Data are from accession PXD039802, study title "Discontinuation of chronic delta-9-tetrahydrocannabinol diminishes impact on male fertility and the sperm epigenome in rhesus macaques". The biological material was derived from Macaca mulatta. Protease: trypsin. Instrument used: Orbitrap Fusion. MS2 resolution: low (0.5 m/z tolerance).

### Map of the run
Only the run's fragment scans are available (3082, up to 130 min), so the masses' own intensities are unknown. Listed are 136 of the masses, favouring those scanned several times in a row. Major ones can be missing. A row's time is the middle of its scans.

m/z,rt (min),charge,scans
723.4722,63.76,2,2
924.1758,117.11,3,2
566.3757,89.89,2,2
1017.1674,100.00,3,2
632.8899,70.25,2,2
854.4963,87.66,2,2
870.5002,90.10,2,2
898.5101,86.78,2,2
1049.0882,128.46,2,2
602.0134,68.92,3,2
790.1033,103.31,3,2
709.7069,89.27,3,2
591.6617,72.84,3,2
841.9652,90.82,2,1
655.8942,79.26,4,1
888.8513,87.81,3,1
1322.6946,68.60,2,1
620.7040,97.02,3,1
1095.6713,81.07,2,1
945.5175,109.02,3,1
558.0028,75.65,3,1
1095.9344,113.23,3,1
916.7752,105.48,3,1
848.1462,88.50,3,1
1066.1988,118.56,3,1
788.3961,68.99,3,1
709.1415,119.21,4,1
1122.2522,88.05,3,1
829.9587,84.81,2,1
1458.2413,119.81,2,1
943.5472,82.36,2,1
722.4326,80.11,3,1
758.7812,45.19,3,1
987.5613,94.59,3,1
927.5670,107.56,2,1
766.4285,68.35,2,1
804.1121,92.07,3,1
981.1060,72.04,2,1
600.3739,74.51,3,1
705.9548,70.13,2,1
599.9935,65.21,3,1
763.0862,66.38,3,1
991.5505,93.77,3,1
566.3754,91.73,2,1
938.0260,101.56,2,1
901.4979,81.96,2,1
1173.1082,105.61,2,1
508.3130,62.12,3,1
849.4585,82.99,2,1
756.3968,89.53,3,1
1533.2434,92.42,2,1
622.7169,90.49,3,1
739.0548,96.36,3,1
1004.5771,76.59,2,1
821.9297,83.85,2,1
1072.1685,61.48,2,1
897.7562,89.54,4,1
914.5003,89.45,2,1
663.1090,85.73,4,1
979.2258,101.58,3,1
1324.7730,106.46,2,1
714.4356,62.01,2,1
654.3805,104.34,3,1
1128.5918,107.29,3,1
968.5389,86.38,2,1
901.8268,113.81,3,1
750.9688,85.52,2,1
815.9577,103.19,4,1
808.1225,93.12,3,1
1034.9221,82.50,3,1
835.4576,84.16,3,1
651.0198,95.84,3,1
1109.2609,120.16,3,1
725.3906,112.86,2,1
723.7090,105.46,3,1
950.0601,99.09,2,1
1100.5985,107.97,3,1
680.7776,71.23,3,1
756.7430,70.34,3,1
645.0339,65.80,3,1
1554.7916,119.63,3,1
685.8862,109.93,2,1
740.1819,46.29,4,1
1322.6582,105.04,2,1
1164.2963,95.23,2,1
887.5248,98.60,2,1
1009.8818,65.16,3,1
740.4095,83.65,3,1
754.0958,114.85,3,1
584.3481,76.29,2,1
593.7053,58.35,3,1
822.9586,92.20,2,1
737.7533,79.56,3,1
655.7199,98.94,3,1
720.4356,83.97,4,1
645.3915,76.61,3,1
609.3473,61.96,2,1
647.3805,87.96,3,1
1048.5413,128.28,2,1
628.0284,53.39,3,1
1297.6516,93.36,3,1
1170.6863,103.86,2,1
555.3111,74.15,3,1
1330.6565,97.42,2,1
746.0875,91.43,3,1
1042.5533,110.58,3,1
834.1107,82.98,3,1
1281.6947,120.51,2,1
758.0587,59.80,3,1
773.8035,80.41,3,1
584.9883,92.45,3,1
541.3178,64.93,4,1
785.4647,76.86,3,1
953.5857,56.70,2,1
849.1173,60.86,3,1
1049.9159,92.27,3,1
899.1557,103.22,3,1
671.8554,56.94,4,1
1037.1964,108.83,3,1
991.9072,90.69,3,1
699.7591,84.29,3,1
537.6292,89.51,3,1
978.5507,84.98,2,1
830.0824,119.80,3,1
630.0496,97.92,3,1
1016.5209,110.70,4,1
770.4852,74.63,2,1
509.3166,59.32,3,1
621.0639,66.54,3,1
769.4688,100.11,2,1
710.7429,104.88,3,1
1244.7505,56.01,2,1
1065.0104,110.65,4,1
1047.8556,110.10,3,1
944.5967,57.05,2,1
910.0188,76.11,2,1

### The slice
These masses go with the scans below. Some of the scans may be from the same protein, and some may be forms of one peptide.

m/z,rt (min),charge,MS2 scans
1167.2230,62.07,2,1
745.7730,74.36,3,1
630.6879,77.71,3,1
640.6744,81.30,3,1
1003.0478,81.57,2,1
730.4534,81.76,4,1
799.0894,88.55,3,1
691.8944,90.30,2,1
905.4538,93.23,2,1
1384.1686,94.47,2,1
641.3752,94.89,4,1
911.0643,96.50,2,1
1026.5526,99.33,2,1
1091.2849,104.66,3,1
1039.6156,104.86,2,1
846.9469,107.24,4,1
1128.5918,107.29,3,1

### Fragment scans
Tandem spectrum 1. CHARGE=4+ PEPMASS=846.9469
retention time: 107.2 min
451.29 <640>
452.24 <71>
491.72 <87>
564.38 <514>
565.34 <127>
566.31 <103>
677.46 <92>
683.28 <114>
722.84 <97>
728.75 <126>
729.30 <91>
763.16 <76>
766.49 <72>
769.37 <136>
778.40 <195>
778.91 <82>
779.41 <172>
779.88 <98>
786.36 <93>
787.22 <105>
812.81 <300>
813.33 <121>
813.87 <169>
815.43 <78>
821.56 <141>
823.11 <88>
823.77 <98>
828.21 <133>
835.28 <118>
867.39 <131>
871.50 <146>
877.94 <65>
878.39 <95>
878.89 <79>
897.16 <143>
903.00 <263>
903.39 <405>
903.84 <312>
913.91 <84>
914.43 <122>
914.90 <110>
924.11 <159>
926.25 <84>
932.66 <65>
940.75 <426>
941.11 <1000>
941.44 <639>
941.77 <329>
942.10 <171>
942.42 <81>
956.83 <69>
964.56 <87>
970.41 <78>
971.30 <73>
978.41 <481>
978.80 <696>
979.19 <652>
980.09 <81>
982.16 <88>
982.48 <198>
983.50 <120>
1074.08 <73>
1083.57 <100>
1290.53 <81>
Sequences that fit:
  (+304.21)-EQNFC(+57.02)ESQESVIALC(+57.02)THLQQLIK(+304.21) isolated at M+1 - very strong
Interpreted peaks: y1 +K(+304.21) at 451.29, y2 +I at 564.38, y3 +L at 677.46, y11^2 at 815.43, y12^2 +I at 871.50, y14^2 +SV at 964.56, y20^3 at 903.84, y21^3 +N at 941.44, b12^2 at 878.39, b13^2 +A at 913.91, b14^2 +L at 970.41, b19^2 at 1290.53, y1 iso1 at 452.24, y2 iso1 at 565.34

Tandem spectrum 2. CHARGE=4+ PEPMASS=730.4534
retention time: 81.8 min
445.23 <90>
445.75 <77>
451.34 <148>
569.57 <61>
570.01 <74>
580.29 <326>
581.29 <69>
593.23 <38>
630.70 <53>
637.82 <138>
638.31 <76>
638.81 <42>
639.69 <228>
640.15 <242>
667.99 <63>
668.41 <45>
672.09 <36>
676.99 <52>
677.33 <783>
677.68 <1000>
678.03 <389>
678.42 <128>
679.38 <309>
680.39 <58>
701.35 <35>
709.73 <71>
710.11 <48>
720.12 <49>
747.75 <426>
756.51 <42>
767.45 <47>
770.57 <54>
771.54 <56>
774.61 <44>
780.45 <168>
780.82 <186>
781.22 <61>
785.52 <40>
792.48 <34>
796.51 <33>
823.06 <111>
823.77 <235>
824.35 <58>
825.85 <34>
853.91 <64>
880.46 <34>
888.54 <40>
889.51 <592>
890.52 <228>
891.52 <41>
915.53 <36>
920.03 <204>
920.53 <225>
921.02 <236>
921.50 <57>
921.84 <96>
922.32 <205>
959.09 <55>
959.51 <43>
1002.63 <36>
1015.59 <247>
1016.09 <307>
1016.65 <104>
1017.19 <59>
Sequences that fit:
  (+304.21)-LRNELQTDK(+304.21)PIIPLVEK(+304.21) - very strong
Interpreted peaks: y1 +K(+304.21) at 451.34, y2 +E at 580.29, y3 +V at 679.38, y4 +L at 792.48, y5 +P at 889.51, y5^2 at 445.23, y6 +I at 1002.63, y9^2 +K(+304.21)PI at 823.06, b8^2 at 637.82, b12^2 at 1016.09, b12^3 at 677.68, b14^3 +PL at 747.75, b15^3 +V at 780.82, y2 iso1 at 581.29, y3 iso1 at 680.39, y5 iso1 at 890.52

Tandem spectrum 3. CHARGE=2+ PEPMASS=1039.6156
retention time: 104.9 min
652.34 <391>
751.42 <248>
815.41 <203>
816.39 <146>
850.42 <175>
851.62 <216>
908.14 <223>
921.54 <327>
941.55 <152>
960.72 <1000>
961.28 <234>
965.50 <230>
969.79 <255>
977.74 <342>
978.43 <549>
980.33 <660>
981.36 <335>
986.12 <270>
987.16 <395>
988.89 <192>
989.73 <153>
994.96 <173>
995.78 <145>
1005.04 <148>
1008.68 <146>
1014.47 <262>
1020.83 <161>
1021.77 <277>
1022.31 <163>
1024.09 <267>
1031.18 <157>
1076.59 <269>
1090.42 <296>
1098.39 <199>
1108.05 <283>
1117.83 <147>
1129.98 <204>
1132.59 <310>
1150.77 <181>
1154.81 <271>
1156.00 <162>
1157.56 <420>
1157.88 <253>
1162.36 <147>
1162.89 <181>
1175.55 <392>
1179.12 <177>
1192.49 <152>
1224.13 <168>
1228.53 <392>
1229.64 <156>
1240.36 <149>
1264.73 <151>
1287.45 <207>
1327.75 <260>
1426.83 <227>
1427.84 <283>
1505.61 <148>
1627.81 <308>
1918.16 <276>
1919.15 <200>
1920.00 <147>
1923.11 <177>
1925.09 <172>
Sequences that fit:
  (+304.21)-FTVVVATQLPESTLLR - strong
Interpreted peaks: y7 at 815.41, y10 +TQL at 1157.56, y11 +A at 1228.53, y12 +V at 1327.75, y13 +V at 1426.83, b3 +(+304.21)-FTV at 652.34, b4 +V at 751.42, b5 +V at 850.42, b6 +A at 921.54, b8 +TQ at 1150.77, b8-H2O at 1132.59, y11 iso1 at 1229.64

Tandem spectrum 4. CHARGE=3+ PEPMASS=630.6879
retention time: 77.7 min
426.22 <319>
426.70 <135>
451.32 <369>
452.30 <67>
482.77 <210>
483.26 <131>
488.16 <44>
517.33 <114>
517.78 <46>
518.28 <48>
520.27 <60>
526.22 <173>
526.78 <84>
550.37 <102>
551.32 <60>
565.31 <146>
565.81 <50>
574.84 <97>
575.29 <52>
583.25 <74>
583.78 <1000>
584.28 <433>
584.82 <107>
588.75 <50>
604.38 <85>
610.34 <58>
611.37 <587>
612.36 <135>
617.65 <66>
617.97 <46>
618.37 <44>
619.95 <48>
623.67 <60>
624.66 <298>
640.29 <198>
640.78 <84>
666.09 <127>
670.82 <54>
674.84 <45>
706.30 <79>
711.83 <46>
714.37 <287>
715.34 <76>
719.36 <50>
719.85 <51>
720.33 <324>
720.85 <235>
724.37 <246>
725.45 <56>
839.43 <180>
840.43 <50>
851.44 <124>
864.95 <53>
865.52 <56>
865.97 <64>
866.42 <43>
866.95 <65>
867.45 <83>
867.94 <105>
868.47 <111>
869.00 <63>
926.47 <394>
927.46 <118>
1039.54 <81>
Sequences that fit:
  (+304.21)-FVYHLSDLC(+57.02)K(+304.21) - very strong
Interpreted peaks: y1 +K(+304.21) at 451.32, y2 +C(+57.02) at 611.37, y3 +L at 724.37, y4 +D at 839.43, y5 +S at 926.47, y6 +L at 1039.54, y6^2 at 520.27, y7^2 +H at 588.75, y9^2 +VY at 719.85, b3 +(+304.21)-FVY at 714.37, b4 +H at 851.44, b4^2 at 426.22, b5^2 +L at 482.77, b6^2 +S at 526.22, b7^2 +D at 583.78, b8^2 +L at 640.29, b9^2 +C(+57.02) at 720.85, b6-H2O^2 at 517.33, b7-H2O^2 at 574.84, prec-H2O^3 at 624.66, y2 iso1 at 612.36, b3 iso1 at 715.34, y3 iso1 at 725.45, y4 iso1 at 840.43, y5 iso1 at 927.46

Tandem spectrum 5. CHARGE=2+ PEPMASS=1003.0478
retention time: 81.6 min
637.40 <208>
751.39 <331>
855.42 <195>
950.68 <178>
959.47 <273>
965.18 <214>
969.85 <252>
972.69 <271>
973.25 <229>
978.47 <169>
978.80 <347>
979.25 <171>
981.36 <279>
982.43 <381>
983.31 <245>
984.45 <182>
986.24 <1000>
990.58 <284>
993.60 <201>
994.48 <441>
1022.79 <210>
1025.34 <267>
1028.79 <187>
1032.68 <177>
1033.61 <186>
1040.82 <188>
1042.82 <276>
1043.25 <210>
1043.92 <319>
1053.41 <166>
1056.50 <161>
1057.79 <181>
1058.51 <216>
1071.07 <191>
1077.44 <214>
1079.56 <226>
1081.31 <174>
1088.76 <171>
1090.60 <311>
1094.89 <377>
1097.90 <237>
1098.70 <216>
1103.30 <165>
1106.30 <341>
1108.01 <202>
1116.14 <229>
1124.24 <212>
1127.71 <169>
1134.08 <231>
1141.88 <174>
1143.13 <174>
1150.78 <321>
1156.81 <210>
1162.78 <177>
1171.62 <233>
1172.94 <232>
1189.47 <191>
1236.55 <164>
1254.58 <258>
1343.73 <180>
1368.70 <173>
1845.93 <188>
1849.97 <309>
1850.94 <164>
Sequences that fit:
  (+304.21)-NLC(+57.02)YANTINWK(+304.21) - very strong
Interpreted peaks: y2 +WK(+304.21) at 637.40, y3 +N at 751.39, y6 +NTI at 1079.56, y7 +A at 1150.78, b4 at 855.42, b8 at 1254.58, b9 +N at 1368.70, b8-H2O at 1236.55, prec-H2O^2 at 994.48

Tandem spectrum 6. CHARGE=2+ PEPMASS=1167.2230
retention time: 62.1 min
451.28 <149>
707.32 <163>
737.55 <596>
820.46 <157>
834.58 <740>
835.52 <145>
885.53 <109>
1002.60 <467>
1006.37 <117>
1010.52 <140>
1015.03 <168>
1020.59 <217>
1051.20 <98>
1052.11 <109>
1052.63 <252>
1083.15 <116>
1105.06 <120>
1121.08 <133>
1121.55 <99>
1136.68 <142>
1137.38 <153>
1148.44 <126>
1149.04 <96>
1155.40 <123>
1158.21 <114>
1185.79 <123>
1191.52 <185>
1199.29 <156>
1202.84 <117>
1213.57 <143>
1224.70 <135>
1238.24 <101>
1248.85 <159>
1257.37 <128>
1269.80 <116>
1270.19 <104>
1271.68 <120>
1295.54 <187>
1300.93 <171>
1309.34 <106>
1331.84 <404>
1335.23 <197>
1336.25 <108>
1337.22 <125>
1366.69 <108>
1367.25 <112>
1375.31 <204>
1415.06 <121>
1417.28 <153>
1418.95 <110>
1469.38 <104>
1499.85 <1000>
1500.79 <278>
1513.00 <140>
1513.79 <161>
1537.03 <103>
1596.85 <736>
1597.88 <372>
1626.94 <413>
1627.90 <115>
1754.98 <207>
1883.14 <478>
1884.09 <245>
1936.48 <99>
Sequences that fit:
  (+304.21)-PK(+304.21)PAPLTAEIQQK(+304.21) - strong
  (+304.21)-K(+304.21)PPAPLTAEIQQK(+304.21) - very weak
These differ by one swap of neighbours.
Interpreted peaks, assuming the first: y1 +K(+304.21) at 451.28, y3 +QQ at 707.32, y4 +I at 820.46, y6 +AE at 1020.59, y7 +T at 1121.55, y9 +PL at 1331.84, y11 +PA at 1499.85, b2 +(+304.21)-PK(+304.21) at 834.58, b4 +PA at 1002.60, b9 at 1513.79, b10 +I at 1626.94, b11 +Q at 1754.98, b12 +Q at 1883.14, b8-H2O at 1366.69, prec-H2O^2 at 1158.21, b2 iso1 at 835.52, y11 iso1 at 1500.79, b10 iso1 at 1627.90, b12 iso1 at 1884.09

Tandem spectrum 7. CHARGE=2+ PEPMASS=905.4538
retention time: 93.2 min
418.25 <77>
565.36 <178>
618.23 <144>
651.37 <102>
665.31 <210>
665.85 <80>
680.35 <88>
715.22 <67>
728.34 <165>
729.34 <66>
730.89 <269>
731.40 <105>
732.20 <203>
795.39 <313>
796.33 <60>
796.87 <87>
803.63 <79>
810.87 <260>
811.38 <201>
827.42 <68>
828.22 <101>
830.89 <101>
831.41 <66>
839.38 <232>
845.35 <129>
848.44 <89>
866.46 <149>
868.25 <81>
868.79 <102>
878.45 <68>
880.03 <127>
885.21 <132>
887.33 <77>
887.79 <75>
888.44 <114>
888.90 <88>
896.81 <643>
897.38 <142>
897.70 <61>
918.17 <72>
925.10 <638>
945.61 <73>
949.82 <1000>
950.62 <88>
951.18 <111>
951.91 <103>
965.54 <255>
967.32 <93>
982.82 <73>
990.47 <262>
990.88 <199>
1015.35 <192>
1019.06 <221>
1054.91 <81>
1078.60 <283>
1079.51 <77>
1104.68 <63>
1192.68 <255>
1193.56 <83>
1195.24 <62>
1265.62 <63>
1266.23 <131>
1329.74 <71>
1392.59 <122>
Sequences that fit:
  (+304.21)-IYVDAVINHMC(+57.02)GN - very strong
Interpreted peaks: y5 at 618.23, y6 +N at 732.20, y7 +I at 845.35, y9 +AV at 1015.35, y12 +YVD at 1392.59, b1 +(+304.21)-I at 418.25, b3 +YV at 680.35, b4 +D at 795.39, b5 +A at 866.46, b6 +V at 965.54, b7 +I at 1078.60, b8 +N at 1192.68, b9 +H at 1329.74, b9^2 at 665.31, b10^2 +M at 730.89, b11^2 +C(+57.02) at 810.87, b12^2 +G at 839.38, y6-NH3 at 715.22, b5-H2O at 848.44, prec-H2O^2 at 896.81, b4 iso1 at 796.33, b7 iso1 at 1079.51, b8 iso1 at 1193.56

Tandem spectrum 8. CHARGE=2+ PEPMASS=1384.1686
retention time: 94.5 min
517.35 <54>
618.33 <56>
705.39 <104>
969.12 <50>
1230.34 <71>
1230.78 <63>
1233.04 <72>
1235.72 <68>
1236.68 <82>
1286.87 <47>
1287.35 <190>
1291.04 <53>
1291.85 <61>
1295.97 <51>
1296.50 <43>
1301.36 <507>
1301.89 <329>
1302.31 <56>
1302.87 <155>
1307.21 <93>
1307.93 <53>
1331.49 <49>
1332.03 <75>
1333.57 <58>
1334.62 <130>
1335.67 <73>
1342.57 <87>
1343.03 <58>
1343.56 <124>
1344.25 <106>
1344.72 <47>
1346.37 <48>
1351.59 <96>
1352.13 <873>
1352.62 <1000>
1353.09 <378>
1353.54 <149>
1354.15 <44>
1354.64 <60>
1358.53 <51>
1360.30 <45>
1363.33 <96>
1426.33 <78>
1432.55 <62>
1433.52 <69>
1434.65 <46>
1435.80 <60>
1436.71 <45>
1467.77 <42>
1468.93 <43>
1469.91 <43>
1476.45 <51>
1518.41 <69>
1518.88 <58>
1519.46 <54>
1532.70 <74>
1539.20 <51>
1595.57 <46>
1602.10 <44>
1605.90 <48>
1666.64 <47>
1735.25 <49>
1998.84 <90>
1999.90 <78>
Sequences that fit:
  (+304.21)-LVTSPC(+57.02)C(+57.02)IVTSTYGWTANM(+15.99)ER isolated at M+1 - strong
Interpreted peaks: y11 at 1331.49, y12 +T at 1432.55, b2 +(+304.21)-LV at 517.35, b3 +T at 618.33, b4 +S at 705.39, b8 at 1235.72, b9 +V at 1334.62, b10 +T at 1435.80, b12-H2O at 1605.90, b9 iso1 at 1335.67, y12 iso1 at 1433.52, b10 iso1 at 1436.71

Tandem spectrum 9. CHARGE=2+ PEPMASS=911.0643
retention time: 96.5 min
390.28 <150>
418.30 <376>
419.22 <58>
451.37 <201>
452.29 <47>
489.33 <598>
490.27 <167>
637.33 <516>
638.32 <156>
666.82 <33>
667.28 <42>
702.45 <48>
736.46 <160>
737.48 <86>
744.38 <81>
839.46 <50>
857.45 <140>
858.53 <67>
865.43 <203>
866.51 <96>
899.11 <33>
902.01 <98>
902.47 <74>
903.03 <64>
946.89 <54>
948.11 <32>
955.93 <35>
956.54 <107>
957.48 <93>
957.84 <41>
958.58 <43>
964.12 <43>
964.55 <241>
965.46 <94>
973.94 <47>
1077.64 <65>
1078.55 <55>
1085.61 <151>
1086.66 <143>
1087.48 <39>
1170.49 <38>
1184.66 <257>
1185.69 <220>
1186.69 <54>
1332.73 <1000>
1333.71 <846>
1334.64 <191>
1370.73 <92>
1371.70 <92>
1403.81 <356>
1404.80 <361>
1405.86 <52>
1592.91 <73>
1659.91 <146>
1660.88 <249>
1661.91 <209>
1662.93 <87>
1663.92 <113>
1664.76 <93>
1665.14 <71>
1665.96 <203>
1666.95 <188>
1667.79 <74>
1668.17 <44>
Sequences that fit:
  (+304.21)-LAPGTIVEVWK(+304.21) - very strong
Interpreted peaks: y1 +K(+304.21) at 451.37, y2 +W at 637.33, y3 +V at 736.46, y4 +E at 865.43, y5 +V at 964.55, y6 +I at 1077.64, y9 +PGT at 1332.73, y9^2 at 666.82, y10 +A at 1403.81, y10^2 at 702.45, b1 +(+304.21)-L at 418.30, b2 +A at 489.33, b5 +PGT at 744.38, b6 +I at 857.45, b7 +V at 956.54, b8 +E at 1085.61, b9 +V at 1184.66, b10 +W at 1370.73, b6-H2O at 839.46, a1 at 390.28, prec-H2O^2 at 902.01, b1 iso1 at 419.22, y1 iso1 at 452.29, b2 iso1 at 490.27, y2 iso1 at 638.32, y3 iso1 at 737.48, b6 iso1 at 858.53, y4 iso1 at 866.51, y5 iso1 at 965.46, y6 iso1 at 1078.55, b9 iso1 at 1185.69, y9 iso1 at 1333.71, b10 iso1 at 1371.70, y10 iso1 at 1404.80

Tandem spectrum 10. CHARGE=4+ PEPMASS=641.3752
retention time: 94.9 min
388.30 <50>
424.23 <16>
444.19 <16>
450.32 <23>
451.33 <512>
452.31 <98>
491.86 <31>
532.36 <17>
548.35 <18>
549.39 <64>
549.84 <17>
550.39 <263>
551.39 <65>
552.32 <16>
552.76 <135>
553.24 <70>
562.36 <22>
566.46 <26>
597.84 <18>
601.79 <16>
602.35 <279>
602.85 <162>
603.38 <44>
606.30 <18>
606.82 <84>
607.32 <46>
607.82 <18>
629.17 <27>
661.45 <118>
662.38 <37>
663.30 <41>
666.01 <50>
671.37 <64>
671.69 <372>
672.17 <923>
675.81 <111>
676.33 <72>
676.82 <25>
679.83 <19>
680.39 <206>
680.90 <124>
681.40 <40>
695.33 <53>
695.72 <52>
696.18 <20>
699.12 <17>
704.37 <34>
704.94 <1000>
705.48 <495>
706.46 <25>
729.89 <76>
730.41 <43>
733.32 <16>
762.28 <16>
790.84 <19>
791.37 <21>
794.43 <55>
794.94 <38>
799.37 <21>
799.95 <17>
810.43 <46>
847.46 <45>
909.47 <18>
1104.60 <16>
Sequences that fit:
  (+304.21)-GSIVWQEVFDDK(+304.21)VK(+304.21) - very strong
Interpreted peaks: y1 +K(+304.21) at 451.33, y2 +V at 550.39, y3^2 +K(+304.21) at 491.86, y4^2 +D at 549.39, y5^2 +D at 606.82, y6^2 +F at 680.39, y7^2 +V at 729.89, y8^2 +E at 794.43, y12^3 at 705.48, b3 +(+304.21)-GSI at 562.36, b4 +V at 661.45, b5 +W at 847.46, b7^2 +QE at 552.76, b8^2 +V at 602.35, b9^2 +F at 675.81, y1 iso1 at 452.31, y2 iso1 at 551.39, b4 iso1 at 662.38

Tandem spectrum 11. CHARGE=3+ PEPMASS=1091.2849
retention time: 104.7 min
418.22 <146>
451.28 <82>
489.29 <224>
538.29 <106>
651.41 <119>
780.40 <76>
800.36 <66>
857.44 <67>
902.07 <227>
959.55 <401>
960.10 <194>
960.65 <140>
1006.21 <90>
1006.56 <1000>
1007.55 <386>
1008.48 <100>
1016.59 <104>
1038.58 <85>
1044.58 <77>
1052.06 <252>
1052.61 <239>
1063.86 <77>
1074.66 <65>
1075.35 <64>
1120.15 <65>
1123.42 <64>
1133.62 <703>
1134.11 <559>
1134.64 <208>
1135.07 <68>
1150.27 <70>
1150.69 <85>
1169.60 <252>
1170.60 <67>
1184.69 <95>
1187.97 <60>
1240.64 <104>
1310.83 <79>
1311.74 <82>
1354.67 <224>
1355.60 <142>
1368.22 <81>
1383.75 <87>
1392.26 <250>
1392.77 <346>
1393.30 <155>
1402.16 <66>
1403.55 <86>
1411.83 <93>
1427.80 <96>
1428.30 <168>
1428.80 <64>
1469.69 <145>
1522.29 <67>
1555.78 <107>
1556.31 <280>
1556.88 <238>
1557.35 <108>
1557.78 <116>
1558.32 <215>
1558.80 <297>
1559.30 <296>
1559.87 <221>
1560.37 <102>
Against scan 9, this peptide measures about 1450.72 Da heavier. Recurring here: that scan's b1, b2, b6, b9 and y1. Shifted by that mass, divided by the ion's charge: that scan's y9^2 to 1392.26 (y19^2 here), y10^2 to 1427.80 (y20^2 here).
Sequences that fit:
  (+304.21)-LAPGTIVEVWK(+304.21)DNAYPEELSK(+304.21) - very strong
Interpreted peaks: y1 +K(+304.21) at 451.28, y2 +S at 538.29, y3 +L at 651.41, y4 +E at 780.40, y6 +PE at 1006.56, y7 +Y at 1169.60, y8 +A at 1240.64, y9 +N at 1354.67, y10 +D at 1469.69, y12^2 +WK(+304.21) at 1044.58, y19^2 at 1392.26, y20^2 +A at 1427.80, b1 +(+304.21)-L at 418.22, b2 +A at 489.29, b6 at 857.44, b9 +VEV at 1184.69, b11^2 +WK(+304.21) at 902.07, b12^2 +D at 959.55, b13^2 +N at 1016.59, b14^2 +A at 1052.06, b15^2 +Y at 1133.62, b19^2 at 1368.22, b20-H2O^2 at 1402.16, y6 iso1 at 1007.55, y7 iso1 at 1170.60, y9 iso1 at 1355.60

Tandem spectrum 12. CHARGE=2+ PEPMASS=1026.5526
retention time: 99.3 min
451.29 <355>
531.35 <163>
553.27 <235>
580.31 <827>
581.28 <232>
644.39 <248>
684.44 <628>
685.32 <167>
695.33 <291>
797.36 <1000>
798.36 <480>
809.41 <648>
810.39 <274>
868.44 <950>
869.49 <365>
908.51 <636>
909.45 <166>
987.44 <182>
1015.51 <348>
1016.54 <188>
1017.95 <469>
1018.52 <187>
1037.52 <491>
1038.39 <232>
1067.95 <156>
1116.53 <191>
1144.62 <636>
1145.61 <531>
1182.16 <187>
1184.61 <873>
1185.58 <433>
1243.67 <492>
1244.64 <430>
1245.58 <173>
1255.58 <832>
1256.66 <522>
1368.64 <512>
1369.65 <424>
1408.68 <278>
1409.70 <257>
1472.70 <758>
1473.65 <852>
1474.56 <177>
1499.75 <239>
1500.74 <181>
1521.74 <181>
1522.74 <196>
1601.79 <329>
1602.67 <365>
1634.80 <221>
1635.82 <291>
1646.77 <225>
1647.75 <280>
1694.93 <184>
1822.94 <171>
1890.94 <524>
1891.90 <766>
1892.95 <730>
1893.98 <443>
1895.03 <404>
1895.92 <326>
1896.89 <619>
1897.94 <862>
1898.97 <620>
Sequences that fit:
  (+304.21)-TFMLAFEVNDEK(+304.21) - very strong
Interpreted peaks: y1 +K(+304.21) at 451.29, y2 +E at 580.31, y3 +D at 695.33, y4 +N at 809.41, y5 +V at 908.51, y6 +E at 1037.52, y7 +F at 1184.61, y8 +A at 1255.58, y9 +L at 1368.64, y10 +M at 1499.75, y11 +F at 1646.77, b2 +(+304.21)-TF at 553.27, b3 +M at 684.44, b4 +L at 797.36, b5 +A at 868.44, b6 +F at 1015.51, b7 +E at 1144.62, b8 +V at 1243.67, b10 +ND at 1472.70, b11 +E at 1601.79, prec-NH3^2 at 1018.52, y2 iso1 at 581.28, b3 iso1 at 685.32, b4 iso1 at 798.36, y4 iso1 at 810.39, b5 iso1 at 869.49, y5 iso1 at 909.45, b6 iso1 at 1016.54, y6 iso1 at 1038.39, b7 iso1 at 1145.61, y7 iso1 at 1185.58, b8 iso1 at 1244.64, y8 iso1 at 1256.66, y9 iso1 at 1369.65, b10 iso1 at 1473.65, y10 iso1 at 1500.74, b11 iso1 at 1602.67, y11 iso1 at 1647.75

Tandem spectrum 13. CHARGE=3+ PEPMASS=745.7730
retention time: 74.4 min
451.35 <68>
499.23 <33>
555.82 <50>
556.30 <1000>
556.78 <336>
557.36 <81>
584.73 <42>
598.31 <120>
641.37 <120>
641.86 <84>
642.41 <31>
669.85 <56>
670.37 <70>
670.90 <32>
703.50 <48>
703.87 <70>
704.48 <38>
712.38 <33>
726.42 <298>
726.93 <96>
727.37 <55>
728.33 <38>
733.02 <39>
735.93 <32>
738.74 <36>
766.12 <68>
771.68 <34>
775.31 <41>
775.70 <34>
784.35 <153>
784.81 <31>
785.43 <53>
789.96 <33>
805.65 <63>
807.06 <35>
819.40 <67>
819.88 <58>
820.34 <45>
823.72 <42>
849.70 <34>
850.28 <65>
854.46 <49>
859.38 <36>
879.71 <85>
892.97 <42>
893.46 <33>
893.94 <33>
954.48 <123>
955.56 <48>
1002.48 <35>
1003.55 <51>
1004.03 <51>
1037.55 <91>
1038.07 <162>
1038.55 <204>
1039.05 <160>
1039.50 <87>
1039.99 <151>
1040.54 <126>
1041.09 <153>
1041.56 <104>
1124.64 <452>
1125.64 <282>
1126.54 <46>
Sequences that fit:
  (+304.21)-K(+304.21)VC(+57.02)N(+0.98)GIGIGEFK(+304.21) - strong
Interpreted peaks: y1 +K(+304.21) at 451.35, y2 +F at 598.31, y4 +GE at 784.35, y6 +GI at 954.48, y8 +GI at 1124.64, b4^2 at 556.30, b6^2 +GI at 641.37, b7^2 +G at 669.85, b8^2 +I at 726.42, b11^2 +GEF at 892.97, y6 iso1 at 955.56, y8 iso1 at 1125.64

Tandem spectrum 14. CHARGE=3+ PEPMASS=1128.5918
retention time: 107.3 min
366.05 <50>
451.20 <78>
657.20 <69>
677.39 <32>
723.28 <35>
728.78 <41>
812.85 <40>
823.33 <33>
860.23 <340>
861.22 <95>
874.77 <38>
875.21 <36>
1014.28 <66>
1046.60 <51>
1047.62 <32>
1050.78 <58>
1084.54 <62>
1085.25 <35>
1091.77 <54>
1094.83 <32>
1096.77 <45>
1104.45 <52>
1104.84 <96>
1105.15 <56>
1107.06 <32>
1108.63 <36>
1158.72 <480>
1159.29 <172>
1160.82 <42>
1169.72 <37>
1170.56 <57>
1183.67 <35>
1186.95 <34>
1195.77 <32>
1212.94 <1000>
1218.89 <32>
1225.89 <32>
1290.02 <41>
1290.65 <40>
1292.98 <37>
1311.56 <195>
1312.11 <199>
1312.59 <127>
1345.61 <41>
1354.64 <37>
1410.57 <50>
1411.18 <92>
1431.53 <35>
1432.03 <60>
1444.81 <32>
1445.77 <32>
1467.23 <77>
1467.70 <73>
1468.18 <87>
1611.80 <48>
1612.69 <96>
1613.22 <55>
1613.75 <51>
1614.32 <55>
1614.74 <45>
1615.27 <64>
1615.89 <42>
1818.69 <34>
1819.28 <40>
Sequences that fit:
  (+304.21)-EQNFC(+57.02)ESQESVIALC(+57.02)THLQQLIK(+304.21) - strong
Interpreted peaks: y1 +K(+304.21) at 451.20, y3 +LI at 677.39, y6 +LQQ at 1046.60, y7 +H at 1183.67, y9 +C(+57.02)T at 1444.81, b4 at 823.33, b15^2 at 1050.78, b17^2 +TH at 1169.72, b19^2 +LQ at 1290.02, b21^2 +QL at 1411.18, b11-H2O^2 at 812.85, y6 iso1 at 1047.62, y9 iso1 at 1445.77

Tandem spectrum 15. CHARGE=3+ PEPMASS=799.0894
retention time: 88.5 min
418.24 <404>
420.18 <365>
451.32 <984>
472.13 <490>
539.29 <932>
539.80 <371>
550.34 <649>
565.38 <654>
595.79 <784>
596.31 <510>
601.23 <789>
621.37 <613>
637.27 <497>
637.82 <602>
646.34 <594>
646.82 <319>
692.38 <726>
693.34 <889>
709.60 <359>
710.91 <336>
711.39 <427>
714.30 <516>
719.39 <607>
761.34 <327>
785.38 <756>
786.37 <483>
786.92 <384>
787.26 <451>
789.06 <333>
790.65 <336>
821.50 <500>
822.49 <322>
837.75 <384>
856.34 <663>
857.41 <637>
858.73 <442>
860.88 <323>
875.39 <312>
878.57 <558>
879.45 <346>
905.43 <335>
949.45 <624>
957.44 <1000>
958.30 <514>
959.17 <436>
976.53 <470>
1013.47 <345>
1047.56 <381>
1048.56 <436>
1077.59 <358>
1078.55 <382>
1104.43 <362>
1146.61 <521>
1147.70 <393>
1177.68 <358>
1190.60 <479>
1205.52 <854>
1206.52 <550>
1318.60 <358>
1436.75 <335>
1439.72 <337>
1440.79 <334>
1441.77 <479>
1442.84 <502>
Sequences that fit:
  (+304.21)-LFQQQQLTFTAALEHC(+57.02)R - very strong
Interpreted peaks: y3 +HC(+57.02)R at 472.13, y4 +E at 601.23, y5 +L at 714.30, y6 +A at 785.38, y7 +A at 856.34, y8 +T at 957.44, y9 +F at 1104.43, y10 +T at 1205.52, y11 +L at 1318.60, b1 +(+304.21)-L at 418.24, b2 +F at 565.38, b3 +Q at 693.34, b4 +Q at 821.50, b5 +Q at 949.45, b6 +Q at 1077.59, b7 +L at 1190.60, b8^2 +T at 646.34, y6 iso1 at 786.37, b4 iso1 at 822.49, y8 iso1 at 958.30, y10 iso1 at 1206.52

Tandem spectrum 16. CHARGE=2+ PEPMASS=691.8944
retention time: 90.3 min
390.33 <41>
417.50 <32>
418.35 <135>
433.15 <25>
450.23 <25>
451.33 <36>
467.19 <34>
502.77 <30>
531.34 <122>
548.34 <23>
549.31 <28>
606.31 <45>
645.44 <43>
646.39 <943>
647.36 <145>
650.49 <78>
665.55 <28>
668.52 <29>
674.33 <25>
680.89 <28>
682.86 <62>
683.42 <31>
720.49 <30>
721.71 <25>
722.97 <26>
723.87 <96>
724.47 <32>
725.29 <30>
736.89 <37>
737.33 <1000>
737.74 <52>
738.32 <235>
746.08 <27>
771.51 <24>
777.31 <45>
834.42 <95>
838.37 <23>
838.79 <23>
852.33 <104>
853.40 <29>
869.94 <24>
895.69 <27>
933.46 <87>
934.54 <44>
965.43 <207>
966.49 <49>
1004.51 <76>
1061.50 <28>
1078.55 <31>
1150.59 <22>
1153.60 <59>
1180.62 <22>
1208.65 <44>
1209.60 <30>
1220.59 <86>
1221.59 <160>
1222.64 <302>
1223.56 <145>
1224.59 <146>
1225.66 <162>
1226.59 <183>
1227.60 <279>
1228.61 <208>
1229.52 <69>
Sequences that fit:
  (+304.21)-LIDMGVAGFR - very strong
Interpreted peaks: y4 at 450.23, y5 +V at 549.31, y6 +G at 606.31, y7 +M at 737.33, y8 +D at 852.33, y9 +I at 965.43, b1 +(+304.21)-L at 418.35, b2 +I at 531.34, b3 +D at 646.39, b4 +M at 777.31, b5 +G at 834.42, b6 +V at 933.46, b7 +A at 1004.51, b8 +G at 1061.50, b9 +F at 1208.65, y4-NH3 at 433.15, a1 at 390.33, a9 at 1180.62, prec-H2O^2 at 682.86, b3 iso1 at 647.36, y8 iso1 at 853.40, b6 iso1 at 934.54, y9 iso1 at 966.49, b9 iso1 at 1209.60

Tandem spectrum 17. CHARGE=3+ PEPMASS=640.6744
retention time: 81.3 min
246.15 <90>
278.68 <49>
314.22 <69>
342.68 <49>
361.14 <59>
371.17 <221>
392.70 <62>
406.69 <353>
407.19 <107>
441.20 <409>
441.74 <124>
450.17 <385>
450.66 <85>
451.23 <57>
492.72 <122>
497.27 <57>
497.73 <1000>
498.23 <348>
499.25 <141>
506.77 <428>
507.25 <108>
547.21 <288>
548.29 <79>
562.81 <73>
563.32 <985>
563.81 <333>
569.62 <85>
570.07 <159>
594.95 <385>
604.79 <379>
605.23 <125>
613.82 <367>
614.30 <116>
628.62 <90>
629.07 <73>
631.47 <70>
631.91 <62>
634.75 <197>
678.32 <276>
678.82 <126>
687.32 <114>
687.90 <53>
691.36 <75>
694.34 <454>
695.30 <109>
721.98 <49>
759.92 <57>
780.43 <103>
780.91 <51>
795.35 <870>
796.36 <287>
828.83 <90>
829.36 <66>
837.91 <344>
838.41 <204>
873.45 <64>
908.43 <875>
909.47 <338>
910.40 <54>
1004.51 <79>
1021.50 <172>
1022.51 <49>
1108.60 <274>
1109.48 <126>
Sequences that fit:
  (+304.21)-GHGAGGASILTFWDAR - very strong
Interpreted peaks: y2 +AR at 246.15, y3 +D at 361.14, y4 +W at 547.21, y5 +F at 694.34, y6 +T at 795.35, y7 +L at 908.43, y8 +I at 1021.50, y9 +S at 1108.60, b3^2 +(+304.21)-GHG at 278.68, b4^2 +A at 314.22, b5^2 +G at 342.68, b6^2 +G at 371.17, b7^2 +A at 406.69, b8^2 +S at 450.17, b9^2 +I at 506.77, b10^2 +L at 563.32, b11^2 +T at 613.82, b12^2 +F at 687.32, b13^2 +W at 780.91, b14^2 +D at 837.91, b15^2 +A at 873.45, y8-NH3 at 1004.51, b8-H2O^2 at 441.20, b9-H2O^2 at 497.73, b11-H2O^2 at 604.79, b12-H2O^2 at 678.32, b14-H2O^2 at 828.83, prec-H2O^3 at 634.75, y4 iso1 at 548.29, y5 iso1 at 695.30, y6 iso1 at 796.36, y7 iso1 at 909.47, y8 iso1 at 1022.51, y9 iso1 at 1109.48

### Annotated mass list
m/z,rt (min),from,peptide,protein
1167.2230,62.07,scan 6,(+304.21)-PK(+304.21)PAPLTAEIQQK(+304.21),CTSC
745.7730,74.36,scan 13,(+304.21)-K(+304.21)VC(+57.02)N(+0.98)GIGIGEFK(+304.21),EGFR
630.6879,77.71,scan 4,(+304.21)-FVYHLSDLC(+57.02)K(+304.21),JCHAIN
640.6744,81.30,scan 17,(+304.21)-GHGAGGASILTFWDAR,AMY2B
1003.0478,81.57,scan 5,(+304.21)-NLC(+57.02)YANTINWK(+304.21),EGFR
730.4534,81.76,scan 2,(+304.21)-LRNELQTDK(+304.21)PIIPLVEK(+304.21),ARMT1
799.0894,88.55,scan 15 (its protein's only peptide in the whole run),(+304.21)-LFQQQQLTFTAALEHC(+57.02)R,Sperm acrosome associated 9 (A0A8J8YDQ9) (rests on one peptide)
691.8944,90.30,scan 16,(+304.21)-LIDMGVAGFR,AMY2B
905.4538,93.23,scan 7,(+304.21)-IYVDAVINHMC(+57.02)GN,AMY2B
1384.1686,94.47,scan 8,(+304.21)-LVTSPC(+57.02)C(+57.02)IVTSTYGWTANM(+15.99)ER isolated at M+1,HSP90AA1
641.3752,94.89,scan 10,(+304.21)-GSIVWQEVFDDK(+304.21)VK(+304.21),HEXB
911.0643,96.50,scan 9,(+304.21)-LAPGTIVEVWK(+304.21),HEXB
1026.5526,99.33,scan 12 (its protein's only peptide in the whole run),(+304.21)-TFMLAFEVNDEK(+304.21),ORM1 (rests on one peptide)
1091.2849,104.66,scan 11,(+304.21)-LAPGTIVEVWK(+304.21)DNAYPEELSK(+304.21),HEXB
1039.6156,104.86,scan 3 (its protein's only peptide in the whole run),(+304.21)-FTVVVATQLPESTLLR,NAE1 (rests on one peptide)
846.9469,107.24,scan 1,(+304.21)-EQNFC(+57.02)ESQESVIALC(+57.02)THLQQLIK(+304.21) isolated at M+1,ARMT1
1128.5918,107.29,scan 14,(+304.21)-EQNFC(+57.02)ESQESVIALC(+57.02)THLQQLIK(+304.21),ARMT1

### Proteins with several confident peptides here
- Scans 1, 2 and 14: 2 peptides of Sugar phosphate phosphatase (ARMT1, F7H620). These scans cover residues 65-81 and 145-167 of its 441 residues.
- Scans 5 and 13: 2 peptides of Epidermal growth factor receptor (EGFR, P55245). These scans cover residues 335-346 and 468-478 of its 1210 residues.
- Scans 7, 16 and 17: 3 peptides of Alpha-amylase (AMY2B, H9EX43). These scans cover residues 108-120, 201-210 and 319-334 of its 511 residues.
- Scans 9, 10 and 11: 3 peptides of Beta-hexosaminidase (HEXB, A0A5F7ZGX4). These scans cover residues 402-436 of its 557 residues.